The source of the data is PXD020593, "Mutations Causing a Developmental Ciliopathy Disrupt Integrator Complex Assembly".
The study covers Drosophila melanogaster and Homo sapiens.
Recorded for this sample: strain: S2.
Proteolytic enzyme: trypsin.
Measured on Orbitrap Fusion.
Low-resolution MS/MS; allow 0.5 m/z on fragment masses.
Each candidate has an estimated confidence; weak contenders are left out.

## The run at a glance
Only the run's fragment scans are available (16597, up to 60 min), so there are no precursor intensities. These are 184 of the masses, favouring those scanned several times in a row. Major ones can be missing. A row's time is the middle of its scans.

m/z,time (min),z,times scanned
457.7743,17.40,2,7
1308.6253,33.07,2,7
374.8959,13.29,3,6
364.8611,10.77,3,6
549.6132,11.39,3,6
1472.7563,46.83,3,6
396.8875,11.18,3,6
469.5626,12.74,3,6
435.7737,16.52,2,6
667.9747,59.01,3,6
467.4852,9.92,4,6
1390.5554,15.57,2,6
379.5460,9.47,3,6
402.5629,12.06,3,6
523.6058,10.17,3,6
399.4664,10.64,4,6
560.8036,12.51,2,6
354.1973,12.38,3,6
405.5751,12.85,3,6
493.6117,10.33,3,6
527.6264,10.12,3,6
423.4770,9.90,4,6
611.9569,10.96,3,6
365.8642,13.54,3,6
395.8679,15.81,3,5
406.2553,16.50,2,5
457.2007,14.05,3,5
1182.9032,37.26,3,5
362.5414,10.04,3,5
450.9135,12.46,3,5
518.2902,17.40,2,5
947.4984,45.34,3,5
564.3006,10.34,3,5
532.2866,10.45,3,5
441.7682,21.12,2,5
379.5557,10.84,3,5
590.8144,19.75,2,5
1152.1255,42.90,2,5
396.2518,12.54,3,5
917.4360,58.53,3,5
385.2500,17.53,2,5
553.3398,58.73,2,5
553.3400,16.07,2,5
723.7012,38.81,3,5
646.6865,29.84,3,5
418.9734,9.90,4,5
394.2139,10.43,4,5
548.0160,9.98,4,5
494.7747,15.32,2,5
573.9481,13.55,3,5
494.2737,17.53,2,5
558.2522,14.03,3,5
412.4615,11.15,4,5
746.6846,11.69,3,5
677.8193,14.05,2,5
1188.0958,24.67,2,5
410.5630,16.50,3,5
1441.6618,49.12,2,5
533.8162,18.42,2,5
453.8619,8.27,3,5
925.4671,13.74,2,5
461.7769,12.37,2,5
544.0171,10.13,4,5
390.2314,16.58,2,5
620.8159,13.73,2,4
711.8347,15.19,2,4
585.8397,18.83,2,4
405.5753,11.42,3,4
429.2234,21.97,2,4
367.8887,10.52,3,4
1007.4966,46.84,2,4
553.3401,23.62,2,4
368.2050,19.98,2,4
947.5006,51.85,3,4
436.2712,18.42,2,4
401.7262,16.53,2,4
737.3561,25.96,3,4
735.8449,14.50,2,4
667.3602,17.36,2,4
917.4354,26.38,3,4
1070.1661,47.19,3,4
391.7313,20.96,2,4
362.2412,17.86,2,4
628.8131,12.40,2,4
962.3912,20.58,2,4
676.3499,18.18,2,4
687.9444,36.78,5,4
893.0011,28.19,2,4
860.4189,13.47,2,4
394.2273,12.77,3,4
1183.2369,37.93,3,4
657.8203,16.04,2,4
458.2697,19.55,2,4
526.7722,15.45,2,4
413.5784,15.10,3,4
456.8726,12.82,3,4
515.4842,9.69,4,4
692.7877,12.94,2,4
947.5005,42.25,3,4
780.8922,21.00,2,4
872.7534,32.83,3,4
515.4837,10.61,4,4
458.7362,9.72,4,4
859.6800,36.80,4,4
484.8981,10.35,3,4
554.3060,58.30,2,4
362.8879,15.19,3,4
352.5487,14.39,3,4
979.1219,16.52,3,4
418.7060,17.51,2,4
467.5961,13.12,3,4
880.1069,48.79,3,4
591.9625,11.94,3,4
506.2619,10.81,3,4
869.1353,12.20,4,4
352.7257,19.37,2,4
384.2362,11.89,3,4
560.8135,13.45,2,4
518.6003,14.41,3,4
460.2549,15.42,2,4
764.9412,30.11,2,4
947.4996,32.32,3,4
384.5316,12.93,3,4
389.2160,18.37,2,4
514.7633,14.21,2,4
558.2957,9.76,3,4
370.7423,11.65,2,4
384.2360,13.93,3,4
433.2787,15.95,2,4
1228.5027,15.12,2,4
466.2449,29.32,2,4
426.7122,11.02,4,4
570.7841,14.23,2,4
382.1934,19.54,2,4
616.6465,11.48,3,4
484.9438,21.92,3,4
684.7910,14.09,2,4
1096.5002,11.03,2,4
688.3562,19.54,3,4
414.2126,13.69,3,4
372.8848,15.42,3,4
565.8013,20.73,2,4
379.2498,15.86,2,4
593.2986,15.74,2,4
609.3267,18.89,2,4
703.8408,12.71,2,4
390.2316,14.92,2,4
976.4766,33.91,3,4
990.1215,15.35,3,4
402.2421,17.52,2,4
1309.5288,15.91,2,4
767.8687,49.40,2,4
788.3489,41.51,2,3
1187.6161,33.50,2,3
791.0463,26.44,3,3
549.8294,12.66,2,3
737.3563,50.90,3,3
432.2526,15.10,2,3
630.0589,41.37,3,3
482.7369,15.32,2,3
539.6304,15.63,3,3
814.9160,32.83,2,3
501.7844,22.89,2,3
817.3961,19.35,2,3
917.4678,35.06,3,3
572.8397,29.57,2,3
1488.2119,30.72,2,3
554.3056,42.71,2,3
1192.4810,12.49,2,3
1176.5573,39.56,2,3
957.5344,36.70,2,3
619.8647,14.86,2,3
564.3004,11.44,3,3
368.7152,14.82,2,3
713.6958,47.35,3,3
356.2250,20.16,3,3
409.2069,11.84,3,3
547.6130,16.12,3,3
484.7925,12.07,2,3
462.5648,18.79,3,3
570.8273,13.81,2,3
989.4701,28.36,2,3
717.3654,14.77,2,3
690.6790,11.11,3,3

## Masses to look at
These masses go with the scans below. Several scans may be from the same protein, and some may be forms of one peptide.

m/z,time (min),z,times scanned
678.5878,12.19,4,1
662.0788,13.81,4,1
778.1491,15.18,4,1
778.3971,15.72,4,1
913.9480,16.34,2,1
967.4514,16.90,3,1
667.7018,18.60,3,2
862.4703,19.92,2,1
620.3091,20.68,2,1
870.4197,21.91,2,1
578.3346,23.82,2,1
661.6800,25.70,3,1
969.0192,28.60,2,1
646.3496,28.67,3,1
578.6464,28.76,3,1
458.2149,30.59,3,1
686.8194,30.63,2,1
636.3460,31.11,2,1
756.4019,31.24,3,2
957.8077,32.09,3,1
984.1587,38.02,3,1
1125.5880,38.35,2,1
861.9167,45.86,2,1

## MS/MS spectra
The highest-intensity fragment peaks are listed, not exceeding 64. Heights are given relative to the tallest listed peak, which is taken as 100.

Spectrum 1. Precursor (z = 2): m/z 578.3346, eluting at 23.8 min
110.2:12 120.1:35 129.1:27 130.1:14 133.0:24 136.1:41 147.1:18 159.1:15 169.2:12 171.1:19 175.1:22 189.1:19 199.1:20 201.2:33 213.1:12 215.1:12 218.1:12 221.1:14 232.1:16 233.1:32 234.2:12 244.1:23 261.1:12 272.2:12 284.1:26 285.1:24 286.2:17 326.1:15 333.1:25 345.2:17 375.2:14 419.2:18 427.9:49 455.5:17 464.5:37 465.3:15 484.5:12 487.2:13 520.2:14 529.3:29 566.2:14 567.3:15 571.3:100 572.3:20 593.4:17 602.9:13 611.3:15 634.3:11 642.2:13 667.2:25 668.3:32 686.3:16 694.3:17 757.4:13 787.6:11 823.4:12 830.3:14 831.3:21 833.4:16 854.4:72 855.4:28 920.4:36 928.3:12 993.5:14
Annotated peaks: 147.1 (y1), 244.1 (y2), 345.2 (y3), 529.3 (y5), 642.2 (y6), 757.4 (y7), 854.4 (y8), 427.9 (y8++), 484.5 (y9++), 189.1 (b2), 129.1 (y1-H2O), 171.1 (b2-H2O), 284.1 (b3-H2O), 855.4 (y8 13C)
Best match: TSLPDIALTPK 99%

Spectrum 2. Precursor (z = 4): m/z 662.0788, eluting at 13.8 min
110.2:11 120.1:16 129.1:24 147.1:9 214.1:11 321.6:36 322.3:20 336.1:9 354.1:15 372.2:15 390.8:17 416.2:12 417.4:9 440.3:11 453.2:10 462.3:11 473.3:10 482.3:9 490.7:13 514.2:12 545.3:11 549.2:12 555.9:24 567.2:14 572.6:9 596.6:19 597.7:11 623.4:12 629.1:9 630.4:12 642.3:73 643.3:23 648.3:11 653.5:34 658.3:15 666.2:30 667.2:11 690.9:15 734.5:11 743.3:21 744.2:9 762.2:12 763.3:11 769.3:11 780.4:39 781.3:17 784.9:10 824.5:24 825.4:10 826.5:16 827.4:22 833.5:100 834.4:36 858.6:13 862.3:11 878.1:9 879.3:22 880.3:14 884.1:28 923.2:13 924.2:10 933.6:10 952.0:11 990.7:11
Annotated peaks: 147.1 (y1), 416.2 (y3), 545.3 (y4), 642.3 (y5), 321.6 (y5++), 743.3 (y6), 690.9 (y12++), 734.5 (y13++), 784.9 (y14++), 833.5 (y15++), 884.1 (y16++), 933.6 (y17++), 990.7 (y18++), 354.1 (b3), 453.2 (b4), 567.2 (b5), 666.2 (b6), 780.4 (b7), 390.8 (b7++), 879.3 (b8), 440.3 (b8++), 490.7 (b9++), 952.0 (b18++), 336.1 (b3-H2O), 549.2 (b5-H2O), 762.2 (b7-H2O), 643.3 (y5 13C), 667.2 (b6 13C), 744.2 (y6 13C), 781.3 (b7 13C), 880.3 (b8 13C)
Best match: ESHVNVNVTPTSHEAANDTPEIRK 99%

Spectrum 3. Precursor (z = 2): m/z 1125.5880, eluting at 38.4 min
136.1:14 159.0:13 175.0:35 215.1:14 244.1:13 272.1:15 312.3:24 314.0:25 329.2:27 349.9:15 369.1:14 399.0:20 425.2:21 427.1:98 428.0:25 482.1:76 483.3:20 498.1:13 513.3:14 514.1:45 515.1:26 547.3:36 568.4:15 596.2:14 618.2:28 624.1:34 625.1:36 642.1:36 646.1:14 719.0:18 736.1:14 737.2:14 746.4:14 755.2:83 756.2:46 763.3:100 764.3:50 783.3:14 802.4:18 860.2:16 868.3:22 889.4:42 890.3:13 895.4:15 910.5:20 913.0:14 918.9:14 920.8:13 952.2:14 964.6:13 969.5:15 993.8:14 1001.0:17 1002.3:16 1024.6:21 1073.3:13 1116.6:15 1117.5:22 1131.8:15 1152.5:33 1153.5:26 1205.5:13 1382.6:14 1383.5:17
Annotated peaks: 175.0 (y1), 425.2 (y3), 482.1 (y4), 763.3 (y7), 910.5 (y8), 1152.5 (y10), 1382.6 (y12), 314.0 (b3), 427.1 (b4), 514.1 (b5), 642.1 (b6), 755.2 (b7), 868.3 (b8), 969.5 (b9), 746.4 (y7-NH3), 624.1 (b6-H2O), 625.1 (b6-NH3), 215.1 (a2), 399.0 (a4), 1116.6 (parent-H2O++), 428.0 (b4 13C), 483.3 (y4 13C), 756.2 (b7 13C), 764.3 (y7 13C), 1153.5 (y10 13C)
Best match: C[+39.9949]VALSQLLTEQNFPAIGIHR 70%

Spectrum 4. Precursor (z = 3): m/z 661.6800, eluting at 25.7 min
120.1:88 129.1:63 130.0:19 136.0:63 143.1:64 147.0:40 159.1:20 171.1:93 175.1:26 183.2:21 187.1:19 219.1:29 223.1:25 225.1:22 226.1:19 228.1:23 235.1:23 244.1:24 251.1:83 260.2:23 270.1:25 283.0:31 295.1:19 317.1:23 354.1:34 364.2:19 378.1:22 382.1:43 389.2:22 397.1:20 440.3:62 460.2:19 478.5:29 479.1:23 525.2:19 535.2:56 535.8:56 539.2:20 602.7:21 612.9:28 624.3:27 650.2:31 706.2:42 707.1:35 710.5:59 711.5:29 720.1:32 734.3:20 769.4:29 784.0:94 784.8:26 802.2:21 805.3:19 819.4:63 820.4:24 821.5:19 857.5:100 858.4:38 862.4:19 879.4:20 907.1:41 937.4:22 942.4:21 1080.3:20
Annotated peaks: 147.0 (y1), 260.2 (y2), 734.3 (y6), 710.5 (y13++), 784.0 (y14++), 857.5 (y15++), 907.1 (y16++), 942.4 (y17++), 171.1 (b2), 270.1 (b3), 129.1 (y1-H2O), 143.1 (a2), 389.2 (a4), 862.4 (y7 or b16++), 120.1 (imm F)
Best match: VAVFFGGMAIQKDEETLK 99%

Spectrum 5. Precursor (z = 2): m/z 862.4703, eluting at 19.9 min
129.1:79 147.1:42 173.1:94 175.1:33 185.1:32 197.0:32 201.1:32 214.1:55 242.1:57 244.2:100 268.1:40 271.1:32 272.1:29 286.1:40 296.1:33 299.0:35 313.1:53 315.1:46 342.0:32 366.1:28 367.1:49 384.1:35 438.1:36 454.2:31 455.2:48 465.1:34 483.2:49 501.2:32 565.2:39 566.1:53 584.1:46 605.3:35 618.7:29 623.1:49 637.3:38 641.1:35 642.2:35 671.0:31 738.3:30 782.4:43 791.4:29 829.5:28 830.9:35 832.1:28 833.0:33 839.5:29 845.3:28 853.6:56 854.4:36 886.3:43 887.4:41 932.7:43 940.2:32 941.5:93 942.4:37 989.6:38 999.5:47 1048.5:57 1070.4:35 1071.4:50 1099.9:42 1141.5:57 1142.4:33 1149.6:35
Annotated peaks: 147.1 (y1), 244.2 (y2), 315.1 (y3), 886.3 (y8), 999.5 (y9), 1070.4 (y10), 1141.5 (y11), 671.0 (y13++), 242.1 (b2), 313.1 (b3), 384.1 (b4), 455.2 (b5), 296.1 (b3-NH3), 366.1 (b4-H2O), 367.1 (b4-NH3), 565.2 (b6-H2O), 637.3 (b7-NH3), 214.1 (a2), 853.6 (parent-H2O++), 1142.4 (y11 13C)
Best match: QLAAAQAALTQENVAPK 99%

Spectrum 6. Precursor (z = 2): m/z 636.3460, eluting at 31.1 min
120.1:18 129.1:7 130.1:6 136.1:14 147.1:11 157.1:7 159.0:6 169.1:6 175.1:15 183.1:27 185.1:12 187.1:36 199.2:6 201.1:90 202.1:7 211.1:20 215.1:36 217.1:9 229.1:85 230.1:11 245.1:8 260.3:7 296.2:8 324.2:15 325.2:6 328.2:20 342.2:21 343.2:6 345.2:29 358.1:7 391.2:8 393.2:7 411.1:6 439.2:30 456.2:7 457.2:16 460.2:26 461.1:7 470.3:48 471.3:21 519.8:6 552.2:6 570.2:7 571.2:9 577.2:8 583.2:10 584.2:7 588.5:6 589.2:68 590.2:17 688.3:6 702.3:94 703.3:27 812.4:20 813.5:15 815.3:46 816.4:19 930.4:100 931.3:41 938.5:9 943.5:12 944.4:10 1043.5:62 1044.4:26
Annotated peaks: 175.1 (y1), 345.2 (y3), 460.2 (y4), 589.2 (y5), 702.3 (y6), 815.3 (y7), 930.4 (y8), 1043.5 (y9), 229.1 (b2), 342.2 (b3), 457.2 (b4), 570.2 (b5), 812.4 (b7), 157.1 (y1-H2O), 328.2 (y3-NH3), 211.1 (b2-H2O), 324.2 (b3-H2O), 439.2 (b4-H2O), 552.2 (b5-H2O), 201.1 (a2), 461.1 (y4 13C), 590.2 (y5 13C), 703.3 (y6 13C), 816.4 (y7 13C), 931.3 (y8 13C), 1044.4 (y9 13C)
Best match: EVIDLLEDAVR 99%

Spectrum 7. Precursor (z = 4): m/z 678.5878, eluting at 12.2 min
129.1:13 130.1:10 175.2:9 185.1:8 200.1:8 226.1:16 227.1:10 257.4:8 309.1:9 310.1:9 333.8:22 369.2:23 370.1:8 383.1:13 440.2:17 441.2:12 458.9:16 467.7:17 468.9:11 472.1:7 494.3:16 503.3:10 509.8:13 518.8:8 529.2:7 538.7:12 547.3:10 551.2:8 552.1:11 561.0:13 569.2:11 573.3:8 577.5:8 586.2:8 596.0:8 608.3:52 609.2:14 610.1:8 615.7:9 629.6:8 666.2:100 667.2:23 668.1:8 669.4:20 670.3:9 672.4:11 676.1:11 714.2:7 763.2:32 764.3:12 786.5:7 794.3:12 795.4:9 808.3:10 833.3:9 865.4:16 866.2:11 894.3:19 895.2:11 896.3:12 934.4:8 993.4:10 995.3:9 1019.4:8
Annotated peaks: 175.2 (y1), 369.2 (y3), 185.1 (y3++), 440.2 (y4), 569.2 (y5), 666.2 (y6), 333.8 (y6++), 794.3 (y7), 865.4 (y8), 993.4 (y9), 383.1 (b3), 608.3 (b5), 833.3 (b7), 934.4 (b8), 467.7 (b8++), 503.3 (b9++), 129.1 (a1), 226.1 (a2), 370.1 (y3 13C), 609.2 (b5 13C), 667.2 (y6 13C), 866.2 (y8 13C)
Best match: RPEPQPQTAAGGQGSQQQAQPEAPPR 99%

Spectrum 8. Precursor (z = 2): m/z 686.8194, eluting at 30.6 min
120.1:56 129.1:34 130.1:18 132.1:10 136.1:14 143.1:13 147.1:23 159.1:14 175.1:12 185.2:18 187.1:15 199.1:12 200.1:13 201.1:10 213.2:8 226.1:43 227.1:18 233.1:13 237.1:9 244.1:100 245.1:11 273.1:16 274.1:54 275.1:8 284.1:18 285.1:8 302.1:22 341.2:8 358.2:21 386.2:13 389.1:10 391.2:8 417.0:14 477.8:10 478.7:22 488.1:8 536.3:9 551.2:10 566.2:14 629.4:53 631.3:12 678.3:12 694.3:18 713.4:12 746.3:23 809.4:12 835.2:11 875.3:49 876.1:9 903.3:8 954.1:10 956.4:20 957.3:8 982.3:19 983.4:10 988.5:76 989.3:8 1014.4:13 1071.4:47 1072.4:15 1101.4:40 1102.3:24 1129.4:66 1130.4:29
Annotated peaks: 147.1 (y1), 244.1 (y2), 391.2 (y3), 694.3 (y5), 809.4 (y6), 956.4 (y7), 478.7 (y7++), 1071.4 (y8), 536.3 (y8++), 629.4 (y9++), 302.1 (b2), 417.0 (b3), 835.2 (b6), 982.3 (b7), 1129.4 (b8), 129.1 (y1-H2O), 226.1 (y2-H2O), 284.1 (b2-H2O), 274.1 (a2), 389.1 (a3), 120.1 (imm F), 159.1 (imm W), 957.3 (y7 13C), 983.4 (b7 13C), 1072.4 (y8 13C), 1130.4 (b8 13C)
Best match: DWDFDRFFPK 99%

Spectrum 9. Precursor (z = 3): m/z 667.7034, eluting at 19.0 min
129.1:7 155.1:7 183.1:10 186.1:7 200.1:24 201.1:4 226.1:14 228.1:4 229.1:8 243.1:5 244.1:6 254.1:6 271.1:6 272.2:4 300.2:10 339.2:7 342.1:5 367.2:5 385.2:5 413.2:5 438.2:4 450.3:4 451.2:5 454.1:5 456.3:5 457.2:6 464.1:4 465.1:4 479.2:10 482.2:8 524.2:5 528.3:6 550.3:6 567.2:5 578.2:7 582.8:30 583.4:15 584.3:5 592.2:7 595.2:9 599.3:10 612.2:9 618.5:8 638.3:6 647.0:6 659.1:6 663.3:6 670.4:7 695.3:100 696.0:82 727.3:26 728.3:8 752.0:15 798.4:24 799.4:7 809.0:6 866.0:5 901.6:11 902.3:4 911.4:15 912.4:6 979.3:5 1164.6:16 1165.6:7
Annotated peaks: 244.1 (y2), 457.2 (y4), 229.1 (y4++), 528.3 (y5), 599.3 (y6), 300.2 (y6++), 670.4 (y7), 727.3 (y8), 798.4 (y9), 911.4 (y10), 456.3 (y10++), 1164.6 (y13), 582.8 (y13++), 618.5 (y14++), 647.0 (y15++), 695.3 (y16++), 752.0 (y17++), 809.0 (y18++), 866.0 (y19++), 901.6 (y20++), 200.1 (b2), 271.1 (b3), 385.2 (b4), 612.2 (b6), 226.1 (y2-H2O), 367.2 (b4-H2O), 482.2 (b5-NH3), 595.2 (b6-NH3), 243.1 (a3), 728.3 (y8 13C), 799.4 (y9 13C), 912.4 (y10 13C), 1165.6 (y13 13C)
Best match: AQANNLPGAPGVIAGAAAGRPK 99%

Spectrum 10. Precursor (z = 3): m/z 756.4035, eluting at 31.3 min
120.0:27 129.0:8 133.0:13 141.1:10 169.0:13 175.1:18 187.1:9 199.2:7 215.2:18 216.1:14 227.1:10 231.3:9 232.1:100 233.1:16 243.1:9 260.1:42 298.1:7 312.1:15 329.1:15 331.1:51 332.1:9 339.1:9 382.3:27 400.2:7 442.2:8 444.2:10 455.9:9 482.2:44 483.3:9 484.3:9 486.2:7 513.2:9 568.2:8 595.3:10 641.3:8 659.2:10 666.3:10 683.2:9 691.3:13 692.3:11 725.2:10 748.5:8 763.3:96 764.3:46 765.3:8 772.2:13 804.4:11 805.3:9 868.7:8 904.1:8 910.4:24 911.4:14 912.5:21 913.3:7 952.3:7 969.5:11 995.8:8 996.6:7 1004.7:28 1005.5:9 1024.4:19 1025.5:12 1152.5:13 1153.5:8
Annotated peaks: 175.1 (y1), 312.1 (y2), 482.2 (y4), 595.3 (y5), 298.1 (y5++), 666.3 (y6), 763.3 (y7), 382.3 (y7++), 910.4 (y8), 1024.4 (y9), 1152.5 (y10), 748.5 (y13++), 912.5 (y16++), 1004.7 (y18++), 260.1 (b2), 331.1 (b3), 444.2 (b4), 659.2 (b6), 772.2 (b7), 133.0 (a1), 232.1 (a2), 513.2 (b5-H2O or y9++), 120.0 (imm F), 483.3 (y4 13C), 764.3 (y7 13C), 911.4 (y8 13C), 1025.5 (y9 13C), 1153.5 (y10 13C)
Best match: C[+57.0215]VALSQLLTEQNFPAIGIHR 99%

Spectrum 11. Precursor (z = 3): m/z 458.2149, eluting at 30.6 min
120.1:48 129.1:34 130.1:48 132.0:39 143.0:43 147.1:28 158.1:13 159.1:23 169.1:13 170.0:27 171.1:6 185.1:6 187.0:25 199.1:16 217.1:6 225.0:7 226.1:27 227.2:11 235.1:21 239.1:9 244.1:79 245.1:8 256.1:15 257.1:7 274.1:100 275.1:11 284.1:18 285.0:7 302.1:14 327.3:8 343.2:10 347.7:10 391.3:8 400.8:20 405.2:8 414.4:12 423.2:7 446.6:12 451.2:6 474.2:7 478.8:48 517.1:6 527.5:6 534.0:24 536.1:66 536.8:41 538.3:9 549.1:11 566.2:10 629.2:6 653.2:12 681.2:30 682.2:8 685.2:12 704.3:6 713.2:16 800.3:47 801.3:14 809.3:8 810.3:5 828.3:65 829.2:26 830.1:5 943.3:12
The same neutral mass as scan 8, at another charge and at about the same time. Recurring here: that scan's b2, y1, y2, y3, y6, y7++, y8++ and y9++.
Annotated peaks: 147.1 (y1), 244.1 (y2), 391.3 (y3), 538.3 (y4), 347.7 (y5++), 809.3 (y6), 405.2 (y6++), 478.8 (y7++), 536.1 (y8++), 629.2 (y9++), 302.1 (b2), 129.1 (y1-H2O), 226.1 (y2-H2O), 527.5 (y8-H2O++), 284.1 (b2-H2O), 274.1 (a2), 120.1 (imm F), 159.1 (imm W)
Best match: DWDFDRFFPK 99%

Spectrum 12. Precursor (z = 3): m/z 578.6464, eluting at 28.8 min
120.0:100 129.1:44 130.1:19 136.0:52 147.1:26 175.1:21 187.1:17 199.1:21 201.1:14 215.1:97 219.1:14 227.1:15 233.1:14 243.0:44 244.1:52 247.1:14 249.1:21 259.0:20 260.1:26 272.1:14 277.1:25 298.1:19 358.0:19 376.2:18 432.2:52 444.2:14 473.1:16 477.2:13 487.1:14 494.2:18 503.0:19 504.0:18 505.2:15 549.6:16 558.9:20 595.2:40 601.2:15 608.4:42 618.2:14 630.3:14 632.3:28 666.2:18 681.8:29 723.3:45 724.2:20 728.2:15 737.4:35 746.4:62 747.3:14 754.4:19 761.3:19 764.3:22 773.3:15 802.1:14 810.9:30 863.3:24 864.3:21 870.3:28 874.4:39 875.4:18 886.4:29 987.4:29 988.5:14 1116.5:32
Annotated peaks: 147.1 (y1), 260.1 (y2), 632.3 (y5), 761.3 (y6), 874.4 (y7), 987.4 (y8), 494.2 (y8++), 1116.5 (y9), 558.9 (y9++), 608.4 (y10++), 681.8 (y11++), 746.4 (y12++), 810.9 (y13++), 243.0 (b2), 618.2 (b5), 129.1 (y1-H2O), 215.1 (a2), 487.1 (b8++ or y4-NH3), 737.4 (y12-H2O++ or b12++), 120.0 (imm F), 875.4 (y7 13C), 988.5 (y8 13C)
Best match: LEEFVEILEKDELK 99%

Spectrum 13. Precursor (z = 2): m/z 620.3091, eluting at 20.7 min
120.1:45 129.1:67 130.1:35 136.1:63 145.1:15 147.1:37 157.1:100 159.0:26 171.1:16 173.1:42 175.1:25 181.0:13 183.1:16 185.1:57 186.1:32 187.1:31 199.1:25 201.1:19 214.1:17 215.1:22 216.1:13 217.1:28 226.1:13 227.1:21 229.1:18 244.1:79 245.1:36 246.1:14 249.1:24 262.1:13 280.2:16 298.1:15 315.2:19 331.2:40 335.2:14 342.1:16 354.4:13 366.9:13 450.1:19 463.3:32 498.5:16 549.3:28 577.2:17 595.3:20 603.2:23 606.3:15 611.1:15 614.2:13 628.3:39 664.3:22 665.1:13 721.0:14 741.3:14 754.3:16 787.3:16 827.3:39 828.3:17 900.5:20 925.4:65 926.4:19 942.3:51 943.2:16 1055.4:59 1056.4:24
Annotated peaks: 147.1 (y1), 335.2 (y3), 450.1 (y4), 549.3 (y5), 664.3 (y6), 827.3 (y7), 942.3 (y8), 1055.4 (y9), 185.1 (b2), 298.1 (b3), 129.1 (y1-H2O), 280.2 (b3-H2O), 157.1 (a2), 611.1 (parent-H2O++), 136.1 (imm Y), 665.1 (y6 13C), 828.3 (y7 13C), 943.2 (y8 13C), 1056.4 (y9 13C)
Best match: AILDYDVDSTK 99%

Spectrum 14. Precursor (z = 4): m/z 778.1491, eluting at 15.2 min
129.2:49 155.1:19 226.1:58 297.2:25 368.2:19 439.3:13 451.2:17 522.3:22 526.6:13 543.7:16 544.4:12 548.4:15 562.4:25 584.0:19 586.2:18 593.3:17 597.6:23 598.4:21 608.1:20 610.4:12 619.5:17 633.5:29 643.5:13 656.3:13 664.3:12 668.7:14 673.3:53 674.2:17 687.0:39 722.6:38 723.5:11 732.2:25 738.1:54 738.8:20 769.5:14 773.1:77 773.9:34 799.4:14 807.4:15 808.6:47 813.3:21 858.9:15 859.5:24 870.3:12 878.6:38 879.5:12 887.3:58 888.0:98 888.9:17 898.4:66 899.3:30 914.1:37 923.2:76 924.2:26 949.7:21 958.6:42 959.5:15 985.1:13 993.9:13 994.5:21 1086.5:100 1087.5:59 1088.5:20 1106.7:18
Annotated peaks: 1086.5 (y12), 608.1 (y13++), 643.5 (y14++), 722.6 (y16++), 773.1 (y17++), 808.6 (y18++), 858.9 (y19++), 888.0 (y20++), 923.2 (y21++), 958.6 (y22++), 994.5 (y23++), 1106.7 (y26++), 738.1 (y26+++), 813.3 (y29+++), 673.3 (b6), 898.4 (b9), 562.4 (b12++), 668.7 (b15++), 129.2 (y1-H2O), 985.1 (y23-H2O++), 656.3 (b6-NH3), 633.5 (b14++ or y22-H2O+++), 687.0 (y24+++ or y15++), 799.4 (a8 or y18-H2O++), 674.2 (b6 13C), 899.3 (b9 13C), 1087.5 (y12 13C)
Best match: SKENDVPGAPGAAAAGTATASAKPGPAAATTTATK 90%

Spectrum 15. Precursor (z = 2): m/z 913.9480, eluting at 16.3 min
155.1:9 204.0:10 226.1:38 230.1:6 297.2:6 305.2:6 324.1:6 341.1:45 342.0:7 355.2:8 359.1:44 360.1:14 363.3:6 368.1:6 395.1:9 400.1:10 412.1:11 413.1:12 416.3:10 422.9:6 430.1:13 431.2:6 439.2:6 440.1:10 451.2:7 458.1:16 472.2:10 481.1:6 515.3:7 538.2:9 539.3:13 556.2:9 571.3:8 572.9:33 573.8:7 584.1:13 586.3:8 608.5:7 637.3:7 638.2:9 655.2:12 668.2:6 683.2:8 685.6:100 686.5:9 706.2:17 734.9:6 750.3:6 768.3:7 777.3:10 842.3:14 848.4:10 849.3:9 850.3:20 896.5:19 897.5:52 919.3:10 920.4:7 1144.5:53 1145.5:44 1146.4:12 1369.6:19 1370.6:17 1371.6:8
Annotated peaks: 305.2 (y3), 706.2 (y8), 777.3 (y9), 848.4 (y10), 919.3 (y11), 1144.5 (y14), 572.9 (y14++), 637.3 (y16++), 1369.6 (y17), 685.6 (y17++), 734.9 (y18++), 359.1 (b3), 458.1 (b4), 683.2 (b7), 451.2 (y11-H2O++), 515.3 (y13-H2O++), 226.1 (b2-H2O), 341.1 (b3-H2O), 440.1 (b4-H2O), 538.2 (b5-NH3), 430.1 (a4), 584.1 (a6), 655.2 (a7), 360.1 (b3 13C), 920.4 (y11 13C), 1145.5 (y14 13C), 1370.6 (y17 13C)
Best match: ENDVPGAPGAAAAGTATASAK 99%

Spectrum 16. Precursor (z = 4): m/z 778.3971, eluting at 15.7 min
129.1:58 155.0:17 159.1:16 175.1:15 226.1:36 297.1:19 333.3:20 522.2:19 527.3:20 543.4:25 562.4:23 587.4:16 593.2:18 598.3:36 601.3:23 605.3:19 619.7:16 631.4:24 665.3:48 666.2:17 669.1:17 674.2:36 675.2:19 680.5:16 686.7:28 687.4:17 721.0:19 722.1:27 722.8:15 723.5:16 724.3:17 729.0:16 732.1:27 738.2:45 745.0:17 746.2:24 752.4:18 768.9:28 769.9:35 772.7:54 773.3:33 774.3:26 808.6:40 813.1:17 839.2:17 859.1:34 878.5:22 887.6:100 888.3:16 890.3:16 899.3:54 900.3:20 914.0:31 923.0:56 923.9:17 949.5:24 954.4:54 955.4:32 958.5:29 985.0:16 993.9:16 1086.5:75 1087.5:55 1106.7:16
Compared with scan 14, this peptide measures about 0.99 Da heavier. Recurring here: scan 14's y12, y17++, y18++, y19++, y20++, y22++, y26++ and y26+++.
Annotated peaks: 1086.5 (y12), 772.7 (y17++), 808.6 (y18++), 859.1 (y19++), 887.6 (y20++), 958.5 (y22++), 993.9 (y23++), 1106.7 (y26++), 738.2 (y26+++), 674.2 (b6), 899.3 (b9), 527.3 (b11++), 598.3 (b13++), 129.1 (y1-H2O), 923.0 (y21++ or y32+++), 675.2 (b6 13C), 900.3 (b9 13C), 1087.5 (y12 13C)
Best match: SKEN[+0.9840]DVPGAPGAAAAGTATASAKPGPAAATTTATK 80%

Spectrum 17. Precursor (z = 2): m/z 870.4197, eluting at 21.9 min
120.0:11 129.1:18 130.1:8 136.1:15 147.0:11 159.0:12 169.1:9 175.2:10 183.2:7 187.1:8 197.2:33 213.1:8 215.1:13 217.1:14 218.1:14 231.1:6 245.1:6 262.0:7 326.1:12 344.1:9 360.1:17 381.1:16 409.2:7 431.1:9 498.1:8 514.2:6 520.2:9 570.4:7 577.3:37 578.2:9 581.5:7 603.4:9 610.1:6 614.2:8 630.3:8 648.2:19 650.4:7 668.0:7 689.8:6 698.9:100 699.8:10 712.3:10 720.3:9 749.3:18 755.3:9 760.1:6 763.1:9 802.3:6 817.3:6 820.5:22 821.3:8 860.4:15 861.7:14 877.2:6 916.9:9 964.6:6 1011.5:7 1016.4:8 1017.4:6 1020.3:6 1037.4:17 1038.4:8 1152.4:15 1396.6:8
Annotated peaks: 147.0 (y1), 218.1 (y2), 381.1 (y3), 577.3 (y5), 648.2 (y6), 749.3 (y7), 1037.4 (y9), 1152.4 (y10), 650.4 (y11++), 1396.6 (y12), 698.9 (y12++), 215.1 (b2), 344.1 (b3), 129.1 (y1-H2O), 630.3 (y6-H2O), 860.4 (y8-NH3), 1020.3 (y9-NH3), 689.8 (y12-H2O++), 197.2 (b2-H2O), 326.1 (b3-H2O), 187.1 (a2), 120.0 (imm F), 136.1 (imm Y), 578.2 (y5 13C), 1038.4 (y9 13C)
Best match: ITEPFDC[+57.0215]QTAPVYAK 99%

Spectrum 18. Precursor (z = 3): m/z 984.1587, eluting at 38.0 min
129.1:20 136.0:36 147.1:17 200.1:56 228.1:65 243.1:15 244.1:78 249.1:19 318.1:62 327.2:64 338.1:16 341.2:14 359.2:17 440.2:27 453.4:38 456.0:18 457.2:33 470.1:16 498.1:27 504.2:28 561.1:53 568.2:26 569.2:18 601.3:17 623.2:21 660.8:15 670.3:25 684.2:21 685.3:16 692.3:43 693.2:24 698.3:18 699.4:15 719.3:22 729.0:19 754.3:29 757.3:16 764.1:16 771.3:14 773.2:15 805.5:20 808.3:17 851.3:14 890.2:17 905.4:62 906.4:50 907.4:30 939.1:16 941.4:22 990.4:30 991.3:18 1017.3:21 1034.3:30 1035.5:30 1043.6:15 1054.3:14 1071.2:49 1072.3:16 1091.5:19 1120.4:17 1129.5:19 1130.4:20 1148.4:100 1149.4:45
Annotated peaks: 147.1 (y1), 318.1 (y3), 504.2 (y4), 561.1 (y5), 692.3 (y6), 990.4 (y9), 1091.5 (y10), 1148.4 (y11), 228.1 (b2), 327.2 (b3), 440.2 (b4), 568.2 (b5), 754.3 (b6), 764.1 (b14++), 719.3 (b13-H2O++), 200.1 (a2), 1130.4 (y11-H2O or b21++), 136.0 (imm Y), 693.2 (y6 13C), 991.3 (y9 13C), 1149.4 (y11 13C)
Best match: NIVLQWGEMPTSVAYIGTGQIMGWGNK 99%

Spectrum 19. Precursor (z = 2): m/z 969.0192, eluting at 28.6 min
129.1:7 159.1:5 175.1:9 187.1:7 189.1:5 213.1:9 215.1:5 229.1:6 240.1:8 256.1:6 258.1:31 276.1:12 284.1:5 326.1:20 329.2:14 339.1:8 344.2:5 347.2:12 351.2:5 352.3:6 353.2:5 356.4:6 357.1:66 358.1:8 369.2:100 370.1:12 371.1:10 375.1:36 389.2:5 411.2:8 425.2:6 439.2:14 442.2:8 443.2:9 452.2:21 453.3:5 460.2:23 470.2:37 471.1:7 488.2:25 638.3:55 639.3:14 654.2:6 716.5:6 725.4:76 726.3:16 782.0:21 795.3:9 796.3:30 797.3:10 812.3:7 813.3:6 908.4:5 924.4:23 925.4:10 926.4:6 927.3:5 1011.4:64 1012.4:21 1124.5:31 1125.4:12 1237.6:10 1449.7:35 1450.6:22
Annotated peaks: 175.1 (y1), 369.2 (y3), 470.2 (y4), 638.3 (y6), 725.4 (y7), 796.3 (y8), 924.4 (y9), 1011.4 (y10), 1124.5 (y11), 1237.6 (y12), 1449.7 (y14), 782.0 (y15++), 189.1 (b2), 276.1 (b3), 375.1 (b4), 488.2 (b5), 351.2 (y3-H2O), 352.3 (y3-NH3), 452.2 (y4-H2O), 716.5 (y14-H2O++), 258.1 (b3-H2O), 357.1 (b4-H2O), 795.3 (b8-H2O), 908.4 (b9-H2O), 347.2 (a4), 460.2 (a5), 358.1 (b4-H2O 13C), 370.1 (y3 13C), 639.3 (y6 13C), 726.3 (y7 13C), 797.3 (y8 13C), 925.4 (y9 13C), 1012.4 (y10 13C), 1125.4 (y11 13C)
Best match: TSSVLPDLLSQASPATPPR 99%

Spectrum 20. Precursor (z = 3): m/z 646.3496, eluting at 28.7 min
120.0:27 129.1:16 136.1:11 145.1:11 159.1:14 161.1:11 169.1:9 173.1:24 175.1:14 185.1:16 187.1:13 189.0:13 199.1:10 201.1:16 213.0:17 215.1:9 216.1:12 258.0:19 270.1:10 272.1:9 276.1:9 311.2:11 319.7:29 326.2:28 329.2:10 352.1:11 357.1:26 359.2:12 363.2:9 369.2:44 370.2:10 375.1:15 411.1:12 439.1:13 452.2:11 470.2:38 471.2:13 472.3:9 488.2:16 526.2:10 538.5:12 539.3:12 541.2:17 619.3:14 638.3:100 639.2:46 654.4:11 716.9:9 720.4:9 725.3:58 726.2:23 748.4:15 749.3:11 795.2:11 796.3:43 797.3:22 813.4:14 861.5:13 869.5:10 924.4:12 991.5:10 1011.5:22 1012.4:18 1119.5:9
Same neutral mass as scan 19, at another charge and at about the same time. Shared peaks include scan 19's y1, y3, y4, y6, y7, y8, y9 and y10.
Annotated peaks: 175.1 (y1), 272.1 (y2), 369.2 (y3), 185.1 (y3++), 470.2 (y4), 541.2 (y5), 638.3 (y6), 319.7 (y6++), 725.3 (y7), 363.2 (y7++), 796.3 (y8), 924.4 (y9), 1011.5 (y10), 619.3 (y12++), 189.0 (b2), 276.1 (b3), 375.1 (b4), 488.2 (b5), 813.4 (b8), 352.1 (y3-NH3), 452.2 (y4-H2O), 258.0 (b3-H2O), 357.1 (b4-H2O), 161.1 (a2), 370.2 (y3 13C), 471.2 (y4 13C), 639.2 (y6 13C), 726.2 (y7 13C), 797.3 (y8 13C), 1012.4 (y10 13C)
Best match: TSSVLPDLLSQASPATPPR 99%

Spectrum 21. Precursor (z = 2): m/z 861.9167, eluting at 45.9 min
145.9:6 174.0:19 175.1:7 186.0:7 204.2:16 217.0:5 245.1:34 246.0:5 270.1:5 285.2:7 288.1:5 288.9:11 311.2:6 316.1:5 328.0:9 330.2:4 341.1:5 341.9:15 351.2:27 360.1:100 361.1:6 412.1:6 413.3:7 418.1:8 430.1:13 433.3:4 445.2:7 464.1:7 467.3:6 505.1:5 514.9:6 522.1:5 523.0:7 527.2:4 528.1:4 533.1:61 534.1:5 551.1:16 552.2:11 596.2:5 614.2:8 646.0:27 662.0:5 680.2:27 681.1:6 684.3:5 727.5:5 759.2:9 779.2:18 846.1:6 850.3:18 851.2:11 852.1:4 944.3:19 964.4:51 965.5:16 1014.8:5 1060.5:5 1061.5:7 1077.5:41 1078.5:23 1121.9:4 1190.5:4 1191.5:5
Annotated peaks: 204.2 (y2), 351.2 (y3), 464.1 (y4), 551.1 (y5), 680.2 (y6), 779.2 (y7), 850.3 (y8), 964.4 (y9), 1077.5 (y10), 1190.5 (y11), 174.0 (b1), 288.9 (b2), 418.1 (b3), 533.1 (b4), 646.0 (b5), 759.2 (b6), 944.3 (b8), 186.0 (y2-H2O), 1060.5 (y10-NH3), 514.9 (b4-H2O), 145.9 (a1), 505.1 (a4), 534.1 (b4 13C), 681.1 (y6 13C), 851.2 (y8 13C), 965.5 (y9 13C), 1078.5 (y10 13C)
Best match: [+42.0106]-MDEDILNAVESLFGK 99%

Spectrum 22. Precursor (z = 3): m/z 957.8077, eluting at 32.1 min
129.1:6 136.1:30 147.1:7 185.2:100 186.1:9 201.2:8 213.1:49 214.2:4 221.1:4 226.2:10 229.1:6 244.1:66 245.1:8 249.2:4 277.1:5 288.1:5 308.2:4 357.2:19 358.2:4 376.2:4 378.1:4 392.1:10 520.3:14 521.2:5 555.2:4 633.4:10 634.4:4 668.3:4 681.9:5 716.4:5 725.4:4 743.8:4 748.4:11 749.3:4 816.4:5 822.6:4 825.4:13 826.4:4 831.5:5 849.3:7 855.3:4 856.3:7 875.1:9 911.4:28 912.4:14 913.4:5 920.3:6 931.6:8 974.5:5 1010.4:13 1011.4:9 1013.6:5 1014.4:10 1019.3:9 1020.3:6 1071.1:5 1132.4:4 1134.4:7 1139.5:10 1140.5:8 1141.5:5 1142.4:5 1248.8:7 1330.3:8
Annotated peaks: 147.1 (y1), 244.1 (y2), 357.2 (y3), 633.4 (y5), 748.4 (y6), 911.4 (y7), 1010.4 (y8), 1139.5 (y9), 974.5 (y17++), 1248.8 (y23++), 1330.3 (y24++), 213.1 (b2), 376.2 (b3), 831.5 (b16++), 931.6 (b18++), 129.1 (y1-H2O), 226.2 (y2-H2O), 185.2 (a2), 520.3 (y4 or b5), 136.1 (imm Y), 634.4 (y5 13C), 912.4 (y7 13C), 1011.4 (y8 13C), 1140.5 (y9 13C)
Best match: VIYGSAEGFHAVDLDSAEVYDIYLPK 99%

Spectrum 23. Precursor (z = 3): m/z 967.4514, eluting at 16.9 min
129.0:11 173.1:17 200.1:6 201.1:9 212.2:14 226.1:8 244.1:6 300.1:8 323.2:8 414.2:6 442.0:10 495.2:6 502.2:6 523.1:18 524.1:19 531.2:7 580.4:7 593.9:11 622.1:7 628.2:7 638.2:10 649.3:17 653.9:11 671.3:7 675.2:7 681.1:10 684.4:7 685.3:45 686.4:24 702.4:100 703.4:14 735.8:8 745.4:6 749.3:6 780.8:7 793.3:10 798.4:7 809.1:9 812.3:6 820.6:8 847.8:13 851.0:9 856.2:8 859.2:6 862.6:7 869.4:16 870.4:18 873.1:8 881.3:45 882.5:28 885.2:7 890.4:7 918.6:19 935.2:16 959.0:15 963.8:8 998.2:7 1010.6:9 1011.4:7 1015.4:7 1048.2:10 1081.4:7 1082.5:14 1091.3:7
Annotated peaks: 244.1 (y2), 685.3 (y6), 881.3 (y8), 1081.4 (y10), 653.9 (y12++), 702.4 (y13++), 201.1 (b2), 749.3 (b13++), 226.1 (y2-H2O), 173.1 (a2), 1010.6 (y9 or b18++), 686.4 (y6 13C), 882.5 (y8 13C)
Best match: AELGESC[+57.0215]QVHEQEPPQAEPVPSQEPK 90%

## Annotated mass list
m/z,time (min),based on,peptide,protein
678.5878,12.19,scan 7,RPEPQPQTAAGGQGSQQQAQPEAPPR,msn
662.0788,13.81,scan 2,ESHVNVNVTPTSHEAANDTPEIRK,msn
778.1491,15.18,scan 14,SKENDVPGAPGAAAAGTATASAKPGPAAATTTATK,msn
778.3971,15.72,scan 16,SKEN[+0.9840]DVPGAPGAAAAGTATASAKPGPAAATTTATK (uncertain),"msn, if the peptide is right"
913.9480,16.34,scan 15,ENDVPGAPGAAAAGTATASAK,msn
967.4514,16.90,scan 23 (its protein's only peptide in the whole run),AELGESC[+57.0215]QVHEQEPPQAEPVPSQEPK,MCPH1 (rests on one peptide)
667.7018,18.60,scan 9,AQANNLPGAPGVIAGAAAGRPK,hyx
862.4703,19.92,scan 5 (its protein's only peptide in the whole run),QLAAAQAALTQENVAPK,mars (rests on one peptide)
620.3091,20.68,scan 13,AILDYDVDSTK,hyx
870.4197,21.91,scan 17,ITEPFDC[+57.0215]QTAPVYAK,GM09415p (Q95S44)
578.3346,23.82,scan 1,TSLPDIALTPK,C3G
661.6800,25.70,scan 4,VAVFFGGMAIQKDEETLK,Hel25E
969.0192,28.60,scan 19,TSSVLPDLLSQASPATPPR,msn
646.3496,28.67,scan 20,TSSVLPDLLSQASPATPPR,msn
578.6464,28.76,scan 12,LEEFVEILEKDELK,GM09415p (Q95S44)
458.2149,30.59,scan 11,DWDFDRFFPK,msn
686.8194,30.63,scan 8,DWDFDRFFPK,msn
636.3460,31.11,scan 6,EVIDLLEDAVR,C3G
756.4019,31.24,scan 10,C[+57.0215]VALSQLLTEQNFPAIGIHR,Hel25E
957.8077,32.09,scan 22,VIYGSAEGFHAVDLDSAEVYDIYLPK,msn
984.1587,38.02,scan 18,NIVLQWGEMPTSVAYIGTGQIMGWGNK,msn
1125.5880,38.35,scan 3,C[+39.9949]VALSQLLTEQNFPAIGIHR (uncertain),"Hel25E, if the peptide is right"
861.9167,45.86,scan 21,[+42.0106]-MDEDILNAVESLFGK,GM09415p (Q95S44)

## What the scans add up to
- Scans 1 and 6: 2 peptides of Guanine nucleotide-releasing factor 2 (C3G, O77086). These scans cover residues 421-431 and 495-505 of its 1571 residues.
- Scans 2, 7, 8, 11, 14, 15, 18, 19, 20 and 22: 8 peptides of non-specific serine/threonine protein kinase (msn, Q9W002). These scans cover residues 507-532, 690-699, 868-902, 994-1012, 1159-1182, 1351-1376 and 1418-1444 of its 1504 residues. Scan 16 may belong here too.
- Scans 4 and 10: 2 peptides of ATP-dependent RNA helicase WM6 (Hel25E, Q27268). These scans cover residues 142-159 and 297-316 of its 424 residues. Scan 3 may belong here too.
- Scans 9 and 13: 2 peptides of Hyrax (hyx, Q9VHI1). These scans cover residues 212-222 and 334-355 of its 538 residues.
- Scans 12, 17 and 21: 3 peptides of GM09415p (CG4853, Q95S44). These scans cover residues 1-15, 270-284 and 456-469 of its 709 residues.